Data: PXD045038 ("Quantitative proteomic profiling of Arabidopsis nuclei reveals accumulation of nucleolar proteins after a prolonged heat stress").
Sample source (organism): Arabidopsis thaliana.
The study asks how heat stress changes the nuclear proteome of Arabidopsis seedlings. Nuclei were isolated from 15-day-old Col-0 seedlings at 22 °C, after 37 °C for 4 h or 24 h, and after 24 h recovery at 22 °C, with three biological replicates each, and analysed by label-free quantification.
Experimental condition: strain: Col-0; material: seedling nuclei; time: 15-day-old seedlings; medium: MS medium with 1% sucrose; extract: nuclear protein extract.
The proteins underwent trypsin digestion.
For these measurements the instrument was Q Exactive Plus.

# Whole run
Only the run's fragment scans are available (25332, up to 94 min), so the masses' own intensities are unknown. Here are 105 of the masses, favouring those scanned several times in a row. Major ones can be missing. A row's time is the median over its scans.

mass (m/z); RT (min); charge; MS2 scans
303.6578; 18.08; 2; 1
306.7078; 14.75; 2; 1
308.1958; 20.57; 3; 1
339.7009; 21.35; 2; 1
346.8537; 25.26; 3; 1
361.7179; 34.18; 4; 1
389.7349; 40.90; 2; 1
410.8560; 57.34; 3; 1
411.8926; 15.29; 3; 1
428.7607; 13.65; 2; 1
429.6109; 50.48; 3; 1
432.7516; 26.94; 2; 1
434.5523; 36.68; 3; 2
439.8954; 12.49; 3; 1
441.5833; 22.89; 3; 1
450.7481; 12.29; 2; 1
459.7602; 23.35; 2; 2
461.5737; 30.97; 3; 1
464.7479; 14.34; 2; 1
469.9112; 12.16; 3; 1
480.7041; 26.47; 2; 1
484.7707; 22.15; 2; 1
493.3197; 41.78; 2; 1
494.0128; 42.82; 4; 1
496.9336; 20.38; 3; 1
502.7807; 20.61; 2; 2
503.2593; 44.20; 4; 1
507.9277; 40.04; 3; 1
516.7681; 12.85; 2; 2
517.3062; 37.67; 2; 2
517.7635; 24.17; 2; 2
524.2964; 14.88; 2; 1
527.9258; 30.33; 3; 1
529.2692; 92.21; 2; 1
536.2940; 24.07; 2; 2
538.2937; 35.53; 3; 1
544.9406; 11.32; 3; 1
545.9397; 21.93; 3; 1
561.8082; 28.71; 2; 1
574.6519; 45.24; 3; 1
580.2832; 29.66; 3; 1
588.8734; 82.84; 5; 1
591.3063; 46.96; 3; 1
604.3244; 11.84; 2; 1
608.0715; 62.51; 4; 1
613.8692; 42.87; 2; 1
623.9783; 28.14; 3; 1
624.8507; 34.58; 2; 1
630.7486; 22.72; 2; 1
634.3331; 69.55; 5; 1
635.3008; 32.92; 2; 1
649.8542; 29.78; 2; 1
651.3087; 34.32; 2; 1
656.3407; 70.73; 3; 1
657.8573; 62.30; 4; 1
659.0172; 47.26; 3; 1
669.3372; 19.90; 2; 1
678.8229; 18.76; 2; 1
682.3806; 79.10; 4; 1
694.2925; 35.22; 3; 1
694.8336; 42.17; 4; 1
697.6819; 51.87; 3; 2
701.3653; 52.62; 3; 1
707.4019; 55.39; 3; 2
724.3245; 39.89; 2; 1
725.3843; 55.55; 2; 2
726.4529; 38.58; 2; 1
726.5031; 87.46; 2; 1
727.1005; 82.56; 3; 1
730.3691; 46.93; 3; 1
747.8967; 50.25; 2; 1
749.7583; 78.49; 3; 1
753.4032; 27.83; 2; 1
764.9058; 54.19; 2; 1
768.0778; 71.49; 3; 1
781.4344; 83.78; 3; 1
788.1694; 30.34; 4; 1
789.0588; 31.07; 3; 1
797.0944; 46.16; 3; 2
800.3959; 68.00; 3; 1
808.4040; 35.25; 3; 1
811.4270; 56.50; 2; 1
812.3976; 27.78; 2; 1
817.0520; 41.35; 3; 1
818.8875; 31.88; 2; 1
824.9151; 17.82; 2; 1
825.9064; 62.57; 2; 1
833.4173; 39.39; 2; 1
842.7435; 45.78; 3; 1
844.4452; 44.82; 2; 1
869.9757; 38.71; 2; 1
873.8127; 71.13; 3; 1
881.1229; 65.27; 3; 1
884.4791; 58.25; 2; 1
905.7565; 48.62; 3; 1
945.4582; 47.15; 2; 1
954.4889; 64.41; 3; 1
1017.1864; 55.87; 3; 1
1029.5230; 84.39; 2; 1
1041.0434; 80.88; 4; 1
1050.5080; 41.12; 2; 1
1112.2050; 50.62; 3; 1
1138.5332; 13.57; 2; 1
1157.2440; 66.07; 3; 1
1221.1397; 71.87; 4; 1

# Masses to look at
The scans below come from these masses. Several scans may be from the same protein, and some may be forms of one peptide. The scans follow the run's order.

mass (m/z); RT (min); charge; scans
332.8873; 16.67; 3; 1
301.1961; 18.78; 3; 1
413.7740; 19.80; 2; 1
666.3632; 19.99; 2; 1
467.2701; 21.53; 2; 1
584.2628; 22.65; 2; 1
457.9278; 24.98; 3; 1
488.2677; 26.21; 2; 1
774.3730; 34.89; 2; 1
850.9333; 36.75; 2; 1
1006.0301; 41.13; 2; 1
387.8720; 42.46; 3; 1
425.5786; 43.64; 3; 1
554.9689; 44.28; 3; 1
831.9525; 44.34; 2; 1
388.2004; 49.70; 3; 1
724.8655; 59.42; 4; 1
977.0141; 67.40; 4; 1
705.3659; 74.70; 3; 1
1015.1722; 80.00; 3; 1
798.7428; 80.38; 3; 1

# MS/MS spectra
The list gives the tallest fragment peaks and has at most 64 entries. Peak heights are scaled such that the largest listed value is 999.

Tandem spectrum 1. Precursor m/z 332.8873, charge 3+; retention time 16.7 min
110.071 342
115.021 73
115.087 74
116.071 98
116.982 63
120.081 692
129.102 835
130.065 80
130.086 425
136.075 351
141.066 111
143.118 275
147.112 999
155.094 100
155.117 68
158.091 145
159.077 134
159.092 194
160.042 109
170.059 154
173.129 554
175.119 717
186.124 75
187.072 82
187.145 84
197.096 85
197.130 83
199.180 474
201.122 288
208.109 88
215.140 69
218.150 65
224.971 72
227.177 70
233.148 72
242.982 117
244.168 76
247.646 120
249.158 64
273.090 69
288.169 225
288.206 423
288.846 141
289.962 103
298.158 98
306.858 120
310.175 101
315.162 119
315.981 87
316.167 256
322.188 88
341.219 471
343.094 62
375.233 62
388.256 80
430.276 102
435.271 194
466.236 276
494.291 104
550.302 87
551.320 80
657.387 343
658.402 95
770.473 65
Top hit: IIISTKPPK
Assignment confidence: 95%
Other contenders: none
Fragment assignments:
y1: 147.112
y2: 244.168
y3: 341.219
y6: 657.387
y7: 770.473
b2: 227.177
y1-H2O: 129.102
y1-NH3: 130.086
a2: 199.180

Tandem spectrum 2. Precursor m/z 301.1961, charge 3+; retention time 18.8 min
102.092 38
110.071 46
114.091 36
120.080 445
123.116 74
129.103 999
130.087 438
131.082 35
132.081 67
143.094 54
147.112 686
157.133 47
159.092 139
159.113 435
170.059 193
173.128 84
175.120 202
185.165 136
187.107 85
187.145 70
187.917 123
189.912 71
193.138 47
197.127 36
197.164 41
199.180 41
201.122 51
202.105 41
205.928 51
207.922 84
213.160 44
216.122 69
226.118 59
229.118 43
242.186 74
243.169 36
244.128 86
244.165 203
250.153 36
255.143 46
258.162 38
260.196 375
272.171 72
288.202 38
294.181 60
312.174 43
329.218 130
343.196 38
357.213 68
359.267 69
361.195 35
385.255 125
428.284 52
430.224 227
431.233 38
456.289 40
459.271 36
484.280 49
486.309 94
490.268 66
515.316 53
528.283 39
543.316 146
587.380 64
Top hit: SVKDIVLK
Assignment confidence: 99%
Other contenders: none
Fragment assignments:
y1: 147.112
y2: 260.196
y3: 359.267
y5: 587.380
b2: 187.107
b4: 430.224
b5: 543.316
y1-H2O: 129.103
y1-NH3: 130.087
y2-H2O: 242.186
y2-NH3: 243.169
a2: 159.113
a5: 515.316
VKD internal: 343.196
KDI internal: 357.213

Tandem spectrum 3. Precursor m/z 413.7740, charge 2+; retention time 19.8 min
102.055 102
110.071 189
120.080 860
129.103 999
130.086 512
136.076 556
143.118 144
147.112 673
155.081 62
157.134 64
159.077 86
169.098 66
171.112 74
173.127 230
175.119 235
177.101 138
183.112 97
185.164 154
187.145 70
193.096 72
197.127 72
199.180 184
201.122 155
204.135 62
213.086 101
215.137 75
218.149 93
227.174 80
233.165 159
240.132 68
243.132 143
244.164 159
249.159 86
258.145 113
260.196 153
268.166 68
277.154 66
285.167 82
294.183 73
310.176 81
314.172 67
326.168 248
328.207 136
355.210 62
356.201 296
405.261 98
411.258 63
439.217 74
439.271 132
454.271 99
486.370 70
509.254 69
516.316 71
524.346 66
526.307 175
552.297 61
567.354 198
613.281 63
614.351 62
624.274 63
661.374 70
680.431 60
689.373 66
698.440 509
Top hit: KPDLLLK
Assignment confidence: 99%
Other contenders: none
Fragment assignments:
y1: 147.112
y2: 260.196
y4: 486.370
y6: 698.440
b4: 454.271
b5: 567.354
b6: 680.431
y1-H2O: 129.103
y1-NH3: 130.086
prec-NH3 2+: 405.261
PDL internal: 326.168

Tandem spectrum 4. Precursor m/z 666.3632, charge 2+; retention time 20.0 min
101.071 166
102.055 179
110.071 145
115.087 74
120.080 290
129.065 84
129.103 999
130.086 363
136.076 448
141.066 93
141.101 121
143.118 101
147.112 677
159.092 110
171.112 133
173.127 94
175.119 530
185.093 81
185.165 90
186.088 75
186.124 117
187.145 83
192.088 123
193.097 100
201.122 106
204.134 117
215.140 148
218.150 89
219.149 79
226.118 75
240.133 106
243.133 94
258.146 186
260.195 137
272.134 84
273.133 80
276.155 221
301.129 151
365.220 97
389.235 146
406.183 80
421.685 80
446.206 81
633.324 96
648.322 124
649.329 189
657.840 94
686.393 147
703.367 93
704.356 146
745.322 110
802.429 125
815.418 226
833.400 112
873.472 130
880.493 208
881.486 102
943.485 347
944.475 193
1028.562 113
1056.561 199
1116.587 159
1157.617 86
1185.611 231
Top hit: RLSLSEEQLEK
Assignment confidence: 99%
Other contenders: none
Fragment assignments:
y1: 147.112
y2: 276.155
y3: 389.235
b6: 686.393
b7: 815.418
b8: 943.485
b9: 1056.561
b10: 1185.611
y1-H2O: 129.103
y1-NH3: 130.086
y2-H2O: 258.146
y10-H2O: 1157.617
prec-NH3 2+: 657.840
immonium Q: 101.071
immonium E: 102.055

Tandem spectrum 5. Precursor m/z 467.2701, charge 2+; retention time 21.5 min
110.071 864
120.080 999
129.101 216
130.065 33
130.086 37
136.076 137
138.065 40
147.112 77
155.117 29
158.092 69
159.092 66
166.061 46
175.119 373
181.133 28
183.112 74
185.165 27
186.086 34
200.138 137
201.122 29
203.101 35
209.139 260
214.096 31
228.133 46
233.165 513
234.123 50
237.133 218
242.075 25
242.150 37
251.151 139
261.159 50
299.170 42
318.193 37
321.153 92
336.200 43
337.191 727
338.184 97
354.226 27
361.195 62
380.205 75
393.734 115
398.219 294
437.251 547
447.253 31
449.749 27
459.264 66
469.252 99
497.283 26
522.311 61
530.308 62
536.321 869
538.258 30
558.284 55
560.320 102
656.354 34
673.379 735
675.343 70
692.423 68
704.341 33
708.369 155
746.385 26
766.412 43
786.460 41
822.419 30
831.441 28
Top hit: FLHVVYR
Assignment confidence: 99%
Other contenders: none
Fragment assignments:
y1: 175.119
y2: 338.184
y3: 437.251
y4: 536.321
y5: 673.379
y5 2+: 337.191
y6: 786.460
y6 2+: 393.734
b2: 261.159
b3: 398.219
b4: 497.283
y1-NH3: 158.092
y2-NH3: 321.153
y5-NH3: 656.354
b3-H2O: 380.205
a2: 233.165
HV-CO internal: 209.139
HV internal: 237.133
LH internal: 251.151
HVV internal: 336.200
immonium H: 110.071
immonium F: 120.080
immonium Y: 136.076

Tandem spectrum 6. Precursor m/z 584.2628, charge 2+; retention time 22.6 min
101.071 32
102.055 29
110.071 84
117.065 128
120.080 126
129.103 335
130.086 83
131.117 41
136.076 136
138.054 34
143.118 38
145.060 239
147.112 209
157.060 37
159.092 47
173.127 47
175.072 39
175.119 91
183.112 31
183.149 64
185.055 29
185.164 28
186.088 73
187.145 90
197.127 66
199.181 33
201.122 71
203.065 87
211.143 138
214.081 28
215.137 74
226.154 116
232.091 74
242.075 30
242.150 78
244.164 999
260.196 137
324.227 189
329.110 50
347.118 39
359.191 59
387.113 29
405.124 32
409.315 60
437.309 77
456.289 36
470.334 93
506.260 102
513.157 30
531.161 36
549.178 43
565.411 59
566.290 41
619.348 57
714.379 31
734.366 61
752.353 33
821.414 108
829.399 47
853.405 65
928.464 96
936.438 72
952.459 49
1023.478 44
Top hit: SGSDSDIFDPK
Assignment confidence: 99%
Other contenders: none
Fragment assignments:
y1: 147.112
y2: 244.164
y3: 359.191
y4: 506.260
y5: 619.348
y6: 734.366
y7: 821.414
y8: 936.438
y9: 1023.478
b2: 145.060
b3: 232.091
b4: 347.118
b6: 549.178
y1-H2O: 129.103
y1-NH3: 130.086
y2-H2O: 226.154
b3-H2O: 214.081
b4-H2O: 329.110
b6-H2O: 531.161
a2: 117.065
SD-CO internal: 175.072
SD-H2O internal: 185.055
SD internal: 203.065
SDSD internal: 405.124
immonium F: 120.080

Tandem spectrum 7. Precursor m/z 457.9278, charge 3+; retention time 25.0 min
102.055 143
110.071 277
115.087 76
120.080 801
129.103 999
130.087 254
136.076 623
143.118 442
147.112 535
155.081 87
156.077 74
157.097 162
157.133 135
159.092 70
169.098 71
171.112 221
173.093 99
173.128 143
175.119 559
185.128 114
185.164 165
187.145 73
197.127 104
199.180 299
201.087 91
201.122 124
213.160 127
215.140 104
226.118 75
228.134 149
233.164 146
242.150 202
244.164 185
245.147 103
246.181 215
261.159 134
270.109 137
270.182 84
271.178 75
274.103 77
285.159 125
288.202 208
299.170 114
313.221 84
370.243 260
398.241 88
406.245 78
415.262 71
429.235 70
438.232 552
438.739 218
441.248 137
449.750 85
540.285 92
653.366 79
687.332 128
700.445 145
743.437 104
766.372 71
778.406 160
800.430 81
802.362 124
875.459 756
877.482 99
Top hit: VGIAGVPGDTVMKK
Assignment confidence: 99%
Other contenders: none
Fragment assignments:
y1: 147.112
y3: 406.245
y7: 778.406
y8: 875.459
y8 2+: 438.232
b2: 157.097
b3: 270.182
b5: 398.241
y1-NH3: 130.087
y8-H2O 2+: 429.235
a2: 129.103
a5: 370.243
AGV internal: 228.134
GIA internal: 242.150
PGD internal: 270.109
GDT internal: 274.103
GIAG internal: 299.170

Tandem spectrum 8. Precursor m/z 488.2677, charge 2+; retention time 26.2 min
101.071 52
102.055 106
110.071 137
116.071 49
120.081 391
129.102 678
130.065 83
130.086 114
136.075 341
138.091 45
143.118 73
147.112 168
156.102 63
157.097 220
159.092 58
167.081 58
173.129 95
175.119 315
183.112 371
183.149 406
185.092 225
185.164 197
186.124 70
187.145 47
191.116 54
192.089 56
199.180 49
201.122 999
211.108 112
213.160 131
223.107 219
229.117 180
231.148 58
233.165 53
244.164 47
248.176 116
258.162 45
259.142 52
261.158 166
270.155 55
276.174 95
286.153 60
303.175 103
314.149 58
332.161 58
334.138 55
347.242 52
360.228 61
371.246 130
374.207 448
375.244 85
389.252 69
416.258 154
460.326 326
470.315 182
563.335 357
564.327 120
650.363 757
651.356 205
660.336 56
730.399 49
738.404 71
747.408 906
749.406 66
Top hit: EVPSFIQR
Assignment confidence: 99%
Other contenders: none
Fragment assignments:
y1: 175.119
y2: 303.175
y3: 416.258
y4: 563.335
y5: 650.363
y6: 747.408
y6 2+: 374.207
b2: 229.117
y2-NH3: 286.153
y6-NH3: 730.399
b2-H2O: 211.108
a1: 102.055
a2: 201.122
PS-CO internal: 157.097
PS-H2O internal: 167.081
PS internal: 185.092
FI-CO internal: 233.165
FI internal: 261.158
PSF-H2O internal: 314.149
PSF internal: 332.161
immonium Q: 101.071
immonium F: 120.081

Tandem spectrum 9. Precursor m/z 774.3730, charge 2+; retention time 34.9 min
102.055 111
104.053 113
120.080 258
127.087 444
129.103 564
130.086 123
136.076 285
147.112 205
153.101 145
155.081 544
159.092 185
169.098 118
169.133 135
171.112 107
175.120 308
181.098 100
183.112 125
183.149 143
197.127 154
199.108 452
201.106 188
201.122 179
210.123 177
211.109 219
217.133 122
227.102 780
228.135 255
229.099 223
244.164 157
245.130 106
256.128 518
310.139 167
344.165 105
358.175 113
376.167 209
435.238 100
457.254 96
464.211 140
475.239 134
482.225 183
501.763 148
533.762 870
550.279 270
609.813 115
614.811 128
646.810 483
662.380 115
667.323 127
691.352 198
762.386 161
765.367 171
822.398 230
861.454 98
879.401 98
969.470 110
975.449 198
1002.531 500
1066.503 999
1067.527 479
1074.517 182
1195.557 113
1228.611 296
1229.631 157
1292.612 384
Top hit: GPTPEPFC(+57.02)QVM(+15.99)LR
Assignment confidence: 99%
Other contenders: none
Fragment assignments:
y1: 175.120
y3: 435.238
y6: 822.398
y7: 969.470
y8: 1066.503
y8 2+: 533.762
y9: 1195.557
y10: 1292.612
y10 2+: 646.810
b2: 155.081
b3: 256.128
b5: 482.225
y8-CH4SO 2+: 501.763
y10-CH4SO: 1228.611
y10-CH4SO 2+: 614.811
b5-H2O: 464.211
a2: 127.087
a3: 228.135
prec-H2O 2+: 765.367
PT-CO internal: 171.112
PT-H2O internal: 181.098
PT internal: 199.108
PF-CO internal: 217.133
PE internal: 227.102
PF internal: 245.130
immonium E: 102.055
immonium M: 104.053
immonium F: 120.080

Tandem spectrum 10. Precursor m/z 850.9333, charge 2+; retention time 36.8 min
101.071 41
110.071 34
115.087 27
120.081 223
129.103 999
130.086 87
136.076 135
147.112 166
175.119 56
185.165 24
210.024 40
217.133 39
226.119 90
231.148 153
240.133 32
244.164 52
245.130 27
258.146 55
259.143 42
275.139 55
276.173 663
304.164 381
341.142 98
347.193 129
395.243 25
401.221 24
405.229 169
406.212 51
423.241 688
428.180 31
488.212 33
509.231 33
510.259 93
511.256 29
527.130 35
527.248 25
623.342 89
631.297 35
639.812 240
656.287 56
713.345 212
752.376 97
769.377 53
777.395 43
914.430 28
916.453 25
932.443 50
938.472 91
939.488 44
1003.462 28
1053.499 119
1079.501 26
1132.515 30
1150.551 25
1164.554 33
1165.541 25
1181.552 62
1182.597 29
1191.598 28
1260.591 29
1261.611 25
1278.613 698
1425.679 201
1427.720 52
Top hit: FKFPQDSVELYAEK
Assignment confidence: 99%
Other contenders: none
Fragment assignments:
y1: 147.112
y3: 347.193
y4: 510.259
y5: 623.342
y6: 752.376
y8: 938.472
y9: 1053.499
y10: 1181.552
y11: 1278.613
y11 2+: 639.812
y13 2+: 777.395
b2: 276.173
b3: 423.241
b10: 1191.598
b12: 1425.679
b12 2+: 713.345
y1-H2O: 129.103
y1-NH3: 130.086
y2-H2O: 258.146
y10-NH3: 1164.554
y11-H2O: 1260.591
y11-NH3: 1261.611
y11-NH3 2+: 631.297
b2-NH3: 259.143
b3-H2O: 405.229
b3-NH3: 406.212
b8-NH3: 932.443
b13-NH3 2+: 769.377
a3: 395.243
PQ internal: 226.119
PQD internal: 341.142
FPQD internal: 488.212
PQDSVE internal: 656.287
immonium Q: 101.071
immonium F: 120.081
immonium Y: 136.076

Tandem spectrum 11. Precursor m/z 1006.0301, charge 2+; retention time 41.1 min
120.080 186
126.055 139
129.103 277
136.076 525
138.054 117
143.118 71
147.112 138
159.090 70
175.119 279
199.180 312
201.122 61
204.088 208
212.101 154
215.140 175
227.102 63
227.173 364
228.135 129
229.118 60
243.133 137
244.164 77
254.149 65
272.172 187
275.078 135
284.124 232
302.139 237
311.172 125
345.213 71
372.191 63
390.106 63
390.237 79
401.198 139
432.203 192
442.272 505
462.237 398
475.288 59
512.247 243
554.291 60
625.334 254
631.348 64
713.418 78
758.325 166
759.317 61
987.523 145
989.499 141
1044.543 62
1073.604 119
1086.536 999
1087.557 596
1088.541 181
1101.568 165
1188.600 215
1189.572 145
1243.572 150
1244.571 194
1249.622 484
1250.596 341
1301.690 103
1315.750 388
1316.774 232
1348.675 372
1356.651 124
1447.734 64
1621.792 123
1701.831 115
Top hit: ILYSSVVYPHNYGFVPR
Assignment confidence: 99%
Other contenders: none
Fragment assignments:
y1: 175.119
y2: 272.172
y8: 989.499
y9: 1086.536
y10: 1249.622
y11: 1348.675
y12: 1447.734
y14: 1621.792
b2: 227.173
b3: 390.237
a2: 199.180
immonium F: 120.080
immonium Y: 136.076

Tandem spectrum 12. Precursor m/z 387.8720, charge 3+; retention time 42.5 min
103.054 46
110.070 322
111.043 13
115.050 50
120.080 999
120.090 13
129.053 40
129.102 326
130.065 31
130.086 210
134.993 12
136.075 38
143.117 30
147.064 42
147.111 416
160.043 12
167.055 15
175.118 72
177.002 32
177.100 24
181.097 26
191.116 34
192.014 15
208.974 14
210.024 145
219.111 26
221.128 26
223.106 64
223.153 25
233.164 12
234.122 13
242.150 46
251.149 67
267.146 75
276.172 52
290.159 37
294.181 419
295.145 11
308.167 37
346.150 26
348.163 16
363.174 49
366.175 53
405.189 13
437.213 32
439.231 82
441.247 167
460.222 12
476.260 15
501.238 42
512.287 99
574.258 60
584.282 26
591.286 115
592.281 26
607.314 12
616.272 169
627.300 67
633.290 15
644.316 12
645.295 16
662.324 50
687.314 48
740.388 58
Top hit: NGLHLDAFFK
Assignment confidence: 99%
Other contenders: none
Fragment assignments:
y1: 147.111
y2: 294.181
y3: 441.247
y3 2+: 221.128
y4: 512.287
y6: 740.388
y7 2+: 439.231
y1-H2O: 129.102
y1-NH3: 130.086
y2-H2O: 276.172
b3-H2O: 267.146
b4-NH3: 405.189
b6-NH3: 633.290
AF-CO internal: 191.116
AF internal: 219.111
LH-CO internal: 223.153
LH internal: 251.149
FF internal: 295.145
HLD internal: 366.175
HLDA internal: 437.213
immonium H: 110.070
immonium F: 120.080

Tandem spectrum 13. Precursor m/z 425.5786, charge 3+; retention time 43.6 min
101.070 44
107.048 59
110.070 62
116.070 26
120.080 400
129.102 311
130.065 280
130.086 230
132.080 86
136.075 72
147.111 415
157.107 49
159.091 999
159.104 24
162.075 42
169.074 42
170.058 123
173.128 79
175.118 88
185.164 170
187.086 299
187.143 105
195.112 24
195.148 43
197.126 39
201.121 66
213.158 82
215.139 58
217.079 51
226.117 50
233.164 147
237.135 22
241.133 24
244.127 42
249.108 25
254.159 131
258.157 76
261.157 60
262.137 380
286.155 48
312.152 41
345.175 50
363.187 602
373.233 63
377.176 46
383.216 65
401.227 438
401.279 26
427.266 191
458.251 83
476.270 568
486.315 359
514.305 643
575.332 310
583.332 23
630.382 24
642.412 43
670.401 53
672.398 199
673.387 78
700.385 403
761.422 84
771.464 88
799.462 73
Top hit: RPFLWVITDK
Assignment confidence: 99%
Other contenders: none
Fragment assignments:
y1: 147.111
y2: 262.137
y3: 363.187
y4: 476.270
y5: 575.332
y6: 761.422
b2: 254.159
b3: 401.227
b3 2+: 201.121
b4: 514.305
b5: 700.385
b6: 799.462
y1-H2O: 129.102
y1-NH3: 130.086
y2-H2O: 244.127
y3-H2O: 345.175
y4-H2O: 458.251
b2-NH3: 237.135
b3-H2O: 383.216
a3: 373.233
a4: 486.315
a6: 771.464
VI-CO internal: 185.164
IT-CO internal: 187.143
IT-H2O internal: 197.126
VI internal: 213.158
IT internal: 215.139
TD internal: 217.079
FL-CO internal: 233.164
WV-CO internal: 258.157
FL internal: 261.157
WV internal: 286.155
immonium F: 120.080
immonium W: 159.091

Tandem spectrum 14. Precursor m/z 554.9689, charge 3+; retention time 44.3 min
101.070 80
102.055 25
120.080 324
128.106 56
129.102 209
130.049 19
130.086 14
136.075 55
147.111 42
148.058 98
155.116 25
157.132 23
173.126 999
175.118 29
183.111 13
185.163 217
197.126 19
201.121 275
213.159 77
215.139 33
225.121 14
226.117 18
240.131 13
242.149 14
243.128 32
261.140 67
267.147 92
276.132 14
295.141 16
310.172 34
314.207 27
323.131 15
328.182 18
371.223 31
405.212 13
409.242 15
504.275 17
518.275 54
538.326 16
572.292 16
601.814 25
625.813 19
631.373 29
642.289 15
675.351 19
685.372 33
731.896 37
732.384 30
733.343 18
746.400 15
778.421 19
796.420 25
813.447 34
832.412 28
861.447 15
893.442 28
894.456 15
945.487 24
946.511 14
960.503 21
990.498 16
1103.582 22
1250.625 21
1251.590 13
Top hit: TVLVDNKDFLKELE
Assignment confidence: 99%
Other contenders: none
Fragment assignments:
y1: 148.058
y2: 261.140
y4: 518.275
y5: 631.373
y6: 778.421
y7: 893.442
y10: 1250.625
y10 2+: 625.813
y11 2+: 675.351
y12 2+: 731.896
b2: 201.121
b3: 314.207
y1-H2O: 130.049
y2-H2O: 243.128
b2-H2O: 183.111
a2: 173.126
VL-CO internal: 185.163
VL internal: 213.159
immonium E: 102.055
immonium F: 120.080

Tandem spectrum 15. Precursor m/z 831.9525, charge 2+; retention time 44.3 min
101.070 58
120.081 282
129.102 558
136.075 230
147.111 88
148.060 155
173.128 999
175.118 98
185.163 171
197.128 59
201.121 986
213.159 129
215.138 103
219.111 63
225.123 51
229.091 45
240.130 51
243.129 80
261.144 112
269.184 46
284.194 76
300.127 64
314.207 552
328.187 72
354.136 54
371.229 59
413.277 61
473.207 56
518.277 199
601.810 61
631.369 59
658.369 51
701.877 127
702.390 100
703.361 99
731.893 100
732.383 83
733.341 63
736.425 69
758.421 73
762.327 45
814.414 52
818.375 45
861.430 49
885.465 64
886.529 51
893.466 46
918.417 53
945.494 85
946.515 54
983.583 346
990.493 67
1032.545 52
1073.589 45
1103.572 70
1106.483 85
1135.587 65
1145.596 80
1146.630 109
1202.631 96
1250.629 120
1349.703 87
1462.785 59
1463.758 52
The same neutral mass as scan 14, at another charge and at about the same time. Recurring here: that scan's b2, b3, y1, y2, y4, y5, y10 and y12 2+.
Top hit: TVLVDNKDFLKELE
Assignment confidence: 99%
Other contenders: none
Fragment assignments:
y1: 148.060
y2: 261.144
y4: 518.277
y5: 631.369
y7: 893.466
y9: 1135.587
y10: 1250.629
y11: 1349.703
y12: 1462.785
y12 2+: 731.893
b2: 201.121
b3: 314.207
b4: 413.277
b8: 885.465
b9: 1032.545
b12 2+: 701.877
b13 2+: 758.421
a2: 173.128
VL-CO internal: 185.163
VL internal: 213.159
LVD internal: 328.187
LKE internal: 371.229
immonium F: 120.081

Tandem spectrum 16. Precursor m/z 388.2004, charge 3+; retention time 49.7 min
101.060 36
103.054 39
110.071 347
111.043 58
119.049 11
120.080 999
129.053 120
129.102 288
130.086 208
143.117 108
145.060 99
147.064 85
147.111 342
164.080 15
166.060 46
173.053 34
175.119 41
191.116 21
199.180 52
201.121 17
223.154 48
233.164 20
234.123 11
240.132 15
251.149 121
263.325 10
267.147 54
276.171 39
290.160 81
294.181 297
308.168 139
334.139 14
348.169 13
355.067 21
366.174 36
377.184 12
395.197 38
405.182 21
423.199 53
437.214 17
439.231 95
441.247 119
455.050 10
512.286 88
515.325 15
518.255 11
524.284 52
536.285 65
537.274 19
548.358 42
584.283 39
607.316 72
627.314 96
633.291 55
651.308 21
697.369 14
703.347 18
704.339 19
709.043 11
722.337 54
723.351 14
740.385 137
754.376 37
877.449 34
Against scan 12, the neutral mass is about 0.99 Da heavier. Shared peaks include scan 12's y1, y2, y3, y4, y6 and y7 2+.
Top hit: N(+0.98)GLHLDAFFK
Assignment confidence: 99%
Other contenders: none
Fragment assignments:
y1: 147.111
y2: 294.181
y3: 441.247
y4: 512.286
y5: 627.314
y6: 740.385
y7: 877.449
y7 2+: 439.231
y9 2+: 524.284
b2: 173.053
b4: 423.199
b5: 536.285
b6: 651.308
b7: 722.337
y1-H2O: 129.102
y1-NH3: 130.086
y2-H2O: 276.171
b4-H2O: 405.182
b6-H2O: 633.291
b7-H2O: 704.339
a2: 145.060
LH-CO internal: 223.154
LH internal: 251.149
DAF internal: 334.139
HLD internal: 366.174
HLDA internal: 437.214
immonium H: 110.071
immonium F: 120.080

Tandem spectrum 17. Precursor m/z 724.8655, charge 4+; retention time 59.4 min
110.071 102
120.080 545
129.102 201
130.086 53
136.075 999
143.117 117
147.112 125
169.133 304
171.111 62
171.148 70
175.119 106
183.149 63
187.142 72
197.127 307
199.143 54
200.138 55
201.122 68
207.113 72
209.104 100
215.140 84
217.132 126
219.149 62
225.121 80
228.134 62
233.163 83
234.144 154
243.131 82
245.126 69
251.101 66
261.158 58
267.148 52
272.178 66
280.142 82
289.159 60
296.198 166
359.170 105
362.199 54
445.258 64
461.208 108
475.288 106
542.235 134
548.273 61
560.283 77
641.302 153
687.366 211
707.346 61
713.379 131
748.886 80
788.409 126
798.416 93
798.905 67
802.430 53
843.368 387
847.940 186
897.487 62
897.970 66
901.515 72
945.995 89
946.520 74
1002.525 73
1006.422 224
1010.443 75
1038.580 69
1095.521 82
Top hit: AHAFDVSDYPVVVTLEDHLTPDLQSK
Assignment confidence: 99%
Other contenders: none
Fragment assignments:
y1: 147.112
y2: 234.144
y3: 362.199
y4: 475.288
y6: 687.366
y7: 788.409
y8: 901.515
y13 2+: 748.886
y14 2+: 798.416
y15 2+: 847.940
y16 2+: 897.487
y17 2+: 945.995
b2: 209.104
b3: 280.142
b5: 542.235
b6: 641.302
b8: 843.368
b9: 1006.422
y1-H2O: 129.102
y1-NH3: 130.086
b15-H2O 2+: 798.905
PV-CO internal: 169.133
VV-CO internal: 171.148
TL-CO internal: 187.142
PV internal: 197.127
VV internal: 199.143
VT internal: 201.122
TL internal: 215.140
PVV internal: 296.198
immonium H: 110.071
immonium F: 120.080
immonium Y: 136.075

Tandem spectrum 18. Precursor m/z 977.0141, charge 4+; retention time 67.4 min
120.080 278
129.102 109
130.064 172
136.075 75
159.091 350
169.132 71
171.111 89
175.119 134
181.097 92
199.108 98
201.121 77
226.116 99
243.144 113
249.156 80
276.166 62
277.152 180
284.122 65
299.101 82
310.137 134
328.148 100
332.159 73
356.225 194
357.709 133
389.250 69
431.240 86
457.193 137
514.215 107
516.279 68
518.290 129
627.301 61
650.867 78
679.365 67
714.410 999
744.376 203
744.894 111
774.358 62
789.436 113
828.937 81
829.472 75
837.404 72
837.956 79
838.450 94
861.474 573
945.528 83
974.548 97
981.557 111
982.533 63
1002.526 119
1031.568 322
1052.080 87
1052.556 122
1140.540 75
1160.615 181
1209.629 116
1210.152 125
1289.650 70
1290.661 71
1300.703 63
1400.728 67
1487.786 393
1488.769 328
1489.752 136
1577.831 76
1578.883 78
Top hit: NKIPGLHQDIAISSISITDVWEPTEEGLFPVELTR
Assignment confidence: 99%
Other contenders: none
Fragment assignments:
y1: 175.119
y2: 276.166
y3: 389.250
y4: 518.290
y6: 714.410
y6 2+: 357.709
y7: 861.474
y7 2+: 431.240
y8: 974.548
y9: 1031.568
y10: 1160.615
y11: 1289.650
y13: 1487.786
y13 2+: 744.376
b2: 243.144
b3: 356.225
b12: 1300.703
b12 2+: 650.867
b16 2+: 837.956
b19 2+: 1002.526
b20 2+: 1052.080
b22 2+: 1209.629
b2-NH3: 226.116
b16-H2O 2+: 828.937
GL internal: 171.111
PT-H2O internal: 181.097
PT internal: 199.108
IS internal: 201.121
EPT-H2O internal: 310.137
EPT internal: 328.148
EPTE internal: 457.193
immonium F: 120.080
immonium W: 159.091
b16 2+ isotope: 838.450
y11 isotope: 1290.661

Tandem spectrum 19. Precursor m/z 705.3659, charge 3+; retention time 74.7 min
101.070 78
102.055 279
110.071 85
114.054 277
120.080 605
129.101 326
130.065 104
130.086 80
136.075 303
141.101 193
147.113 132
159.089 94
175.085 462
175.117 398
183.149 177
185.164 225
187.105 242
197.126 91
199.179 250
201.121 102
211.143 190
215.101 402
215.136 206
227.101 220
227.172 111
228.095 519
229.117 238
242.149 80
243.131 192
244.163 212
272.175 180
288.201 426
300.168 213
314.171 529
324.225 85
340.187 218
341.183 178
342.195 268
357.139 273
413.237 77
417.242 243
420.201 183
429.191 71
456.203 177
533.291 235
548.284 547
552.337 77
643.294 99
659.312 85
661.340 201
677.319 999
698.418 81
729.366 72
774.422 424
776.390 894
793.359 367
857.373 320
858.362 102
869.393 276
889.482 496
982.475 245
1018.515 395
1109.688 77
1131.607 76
Top hit: unassigned

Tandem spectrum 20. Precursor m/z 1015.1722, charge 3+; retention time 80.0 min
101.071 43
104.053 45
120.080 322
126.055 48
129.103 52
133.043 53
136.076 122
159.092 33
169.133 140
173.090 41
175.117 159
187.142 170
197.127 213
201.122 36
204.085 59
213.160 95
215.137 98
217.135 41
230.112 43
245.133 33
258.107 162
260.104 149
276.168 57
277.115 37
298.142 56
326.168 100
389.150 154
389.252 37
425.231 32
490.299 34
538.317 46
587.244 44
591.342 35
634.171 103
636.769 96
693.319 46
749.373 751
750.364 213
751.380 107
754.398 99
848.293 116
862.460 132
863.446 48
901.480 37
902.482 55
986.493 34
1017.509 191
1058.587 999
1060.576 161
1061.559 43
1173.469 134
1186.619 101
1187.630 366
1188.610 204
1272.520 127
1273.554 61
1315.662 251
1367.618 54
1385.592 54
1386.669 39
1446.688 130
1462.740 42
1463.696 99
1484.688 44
Top hit: TLC(+57.02)EDNDPIDVLVIMQEPVLPGC(+57.02)FLR
Assignment confidence: 85%
Other contenders: TLC(+57.02)EDNDPLDVLVLMQEPVLPGC(+57.02)FLR 5%
Leucine and isoleucine cannot be told apart here.
Fragment assignments, taking the likeliest candidate:
y1: 175.117
y6: 749.373
y7: 862.460
y9: 1058.587
y10: 1187.630
y11: 1315.662
b2: 215.137
b7: 848.293
b10: 1173.469
b11: 1272.520
b13: 1484.688
y25-H2O 2+: 1462.740
b2-H2O: 197.127
b12-H2O: 1367.618
a2: 187.142
VL internal: 213.160
QE-CO internal: 230.112
QE internal: 258.107
MQ internal: 260.104
DPI internal: 326.168
MQE internal: 389.150
immonium Q: 101.071
immonium M: 104.053
immonium F: 120.080
immonium C(cam): 133.043

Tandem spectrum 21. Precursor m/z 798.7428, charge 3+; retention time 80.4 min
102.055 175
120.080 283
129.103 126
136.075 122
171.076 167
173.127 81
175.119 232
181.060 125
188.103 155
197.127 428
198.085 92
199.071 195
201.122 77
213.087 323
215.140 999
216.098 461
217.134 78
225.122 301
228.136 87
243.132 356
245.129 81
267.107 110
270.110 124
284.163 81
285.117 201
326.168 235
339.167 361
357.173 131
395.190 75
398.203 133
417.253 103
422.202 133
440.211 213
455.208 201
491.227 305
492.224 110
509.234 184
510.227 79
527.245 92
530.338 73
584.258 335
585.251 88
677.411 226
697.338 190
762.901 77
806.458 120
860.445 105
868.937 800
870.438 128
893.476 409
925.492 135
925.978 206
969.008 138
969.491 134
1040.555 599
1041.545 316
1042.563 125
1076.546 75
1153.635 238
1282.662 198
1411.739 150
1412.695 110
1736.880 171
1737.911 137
Top hit: ELNTSLPDLEEIFSEFLNKR
Assignment confidence: 99%
Other contenders: none
Fragment assignments:
y1: 175.119
y3: 417.253
y4: 530.338
y5: 677.411
y6: 806.458
y7: 893.476
y8: 1040.555
y9: 1153.635
y10: 1282.662
y11: 1411.739
y12 2+: 762.901
y14: 1736.880
y14 2+: 868.937
y15 2+: 925.492
y16 2+: 969.008
y18 2+: 1076.546
b2: 243.132
b3: 357.173
y14-NH3 2+: 860.445
b2-H2O: 225.122
b3-H2O: 339.167
b4-H2O: 440.211
b5-H2O: 527.245
a1: 102.055
a2: 215.140
SL-CO internal: 173.127
NT-CO internal: 188.103
NT-H2O internal: 198.085
SL internal: 201.122
PD internal: 213.087
NT internal: 216.098
LPD internal: 326.168
PDLEE internal: 584.258
PDLEEI internal: 697.338
immonium F: 120.080

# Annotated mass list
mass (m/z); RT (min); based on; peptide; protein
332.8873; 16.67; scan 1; IIISTKPPK; PLC2 (or a close relative)
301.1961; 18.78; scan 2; SVKDIVLK; F17A9.19
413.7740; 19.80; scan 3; KPDLLLK; PLC2 (or a close relative)
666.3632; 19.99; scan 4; RLSLSEEQLEK; PLC2 (or a close relative)
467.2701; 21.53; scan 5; FLHVVYR; GLX1
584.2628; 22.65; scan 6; SGSDSDIFDPK; PLC2
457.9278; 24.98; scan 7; VGIAGVPGDTVMKK; PLC2
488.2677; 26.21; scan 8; EVPSFIQR; PLC2
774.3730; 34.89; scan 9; GPTPEPFC(+57.02)QVM(+15.99)LR; GLX1
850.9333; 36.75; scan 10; FKFPQDSVELYAEK; RPS3C
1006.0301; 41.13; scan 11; ILYSSVVYPHNYGFVPR; PPA5 (or a close relative)
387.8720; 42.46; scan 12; NGLHLDAFFK; PLC2 (or a close relative)
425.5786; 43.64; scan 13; RPFLWVITDK; UGT75D1 (or a close relative)
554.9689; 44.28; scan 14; TVLVDNKDFLKELE; GLX1
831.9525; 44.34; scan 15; TVLVDNKDFLKELE; GLX1
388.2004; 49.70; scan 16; N(+0.98)GLHLDAFFK; PLC2 (or a close relative)
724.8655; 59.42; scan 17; AHAFDVSDYPVVVTLEDHLTPDLQSK; PLC2
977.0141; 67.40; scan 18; NKIPGLHQDIAISSISITDVWEPTEEGLFPVELTR; F17A9.19
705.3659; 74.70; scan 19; unknown; -
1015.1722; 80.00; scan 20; TLC(+57.02)EDNDPIDVLVIMQEPVLPGC(+57.02)FLR; PPA5 (or a close relative)
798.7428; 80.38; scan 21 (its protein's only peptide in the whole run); ELNTSLPDLEEIFSEFLNKR; Srp40 C-terminal domain-containing protein (A0A178UMD7) (rests on one peptide)

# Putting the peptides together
- Scans 1, 3, 4, 6, 7, 8, 12, 16 and 17: 8 peptides of Phosphoinositide phospholipase C 2 (PLC2, Q39033). These scans cover residues 77-86, 183-208, 243-251, 277-284, 344-354, 428-445 and 485-498 of its 581 residues. 4 of the peptides could also come from a close relative.
- Scans 2 and 18: 2 peptides of F17A9.19 protein (F17A9.19, Q9M8Z6). These scans cover residues 44-51 and 69-103 of its 485 residues.
- Scans 5, 9, 14 and 15: 3 peptides of Lactoylglutathione lyase GLX1 (GLX1, O65398). These scans cover residues 18-24, 142-154 and 270-283 of its 283 residues.
- Scans 11 and 20: 2 peptides of Soluble inorganic pyrophosphatase 5 (PPA5, O82597). These scans cover residues 81-123 of its 216 residues. Each could also come from a close relative.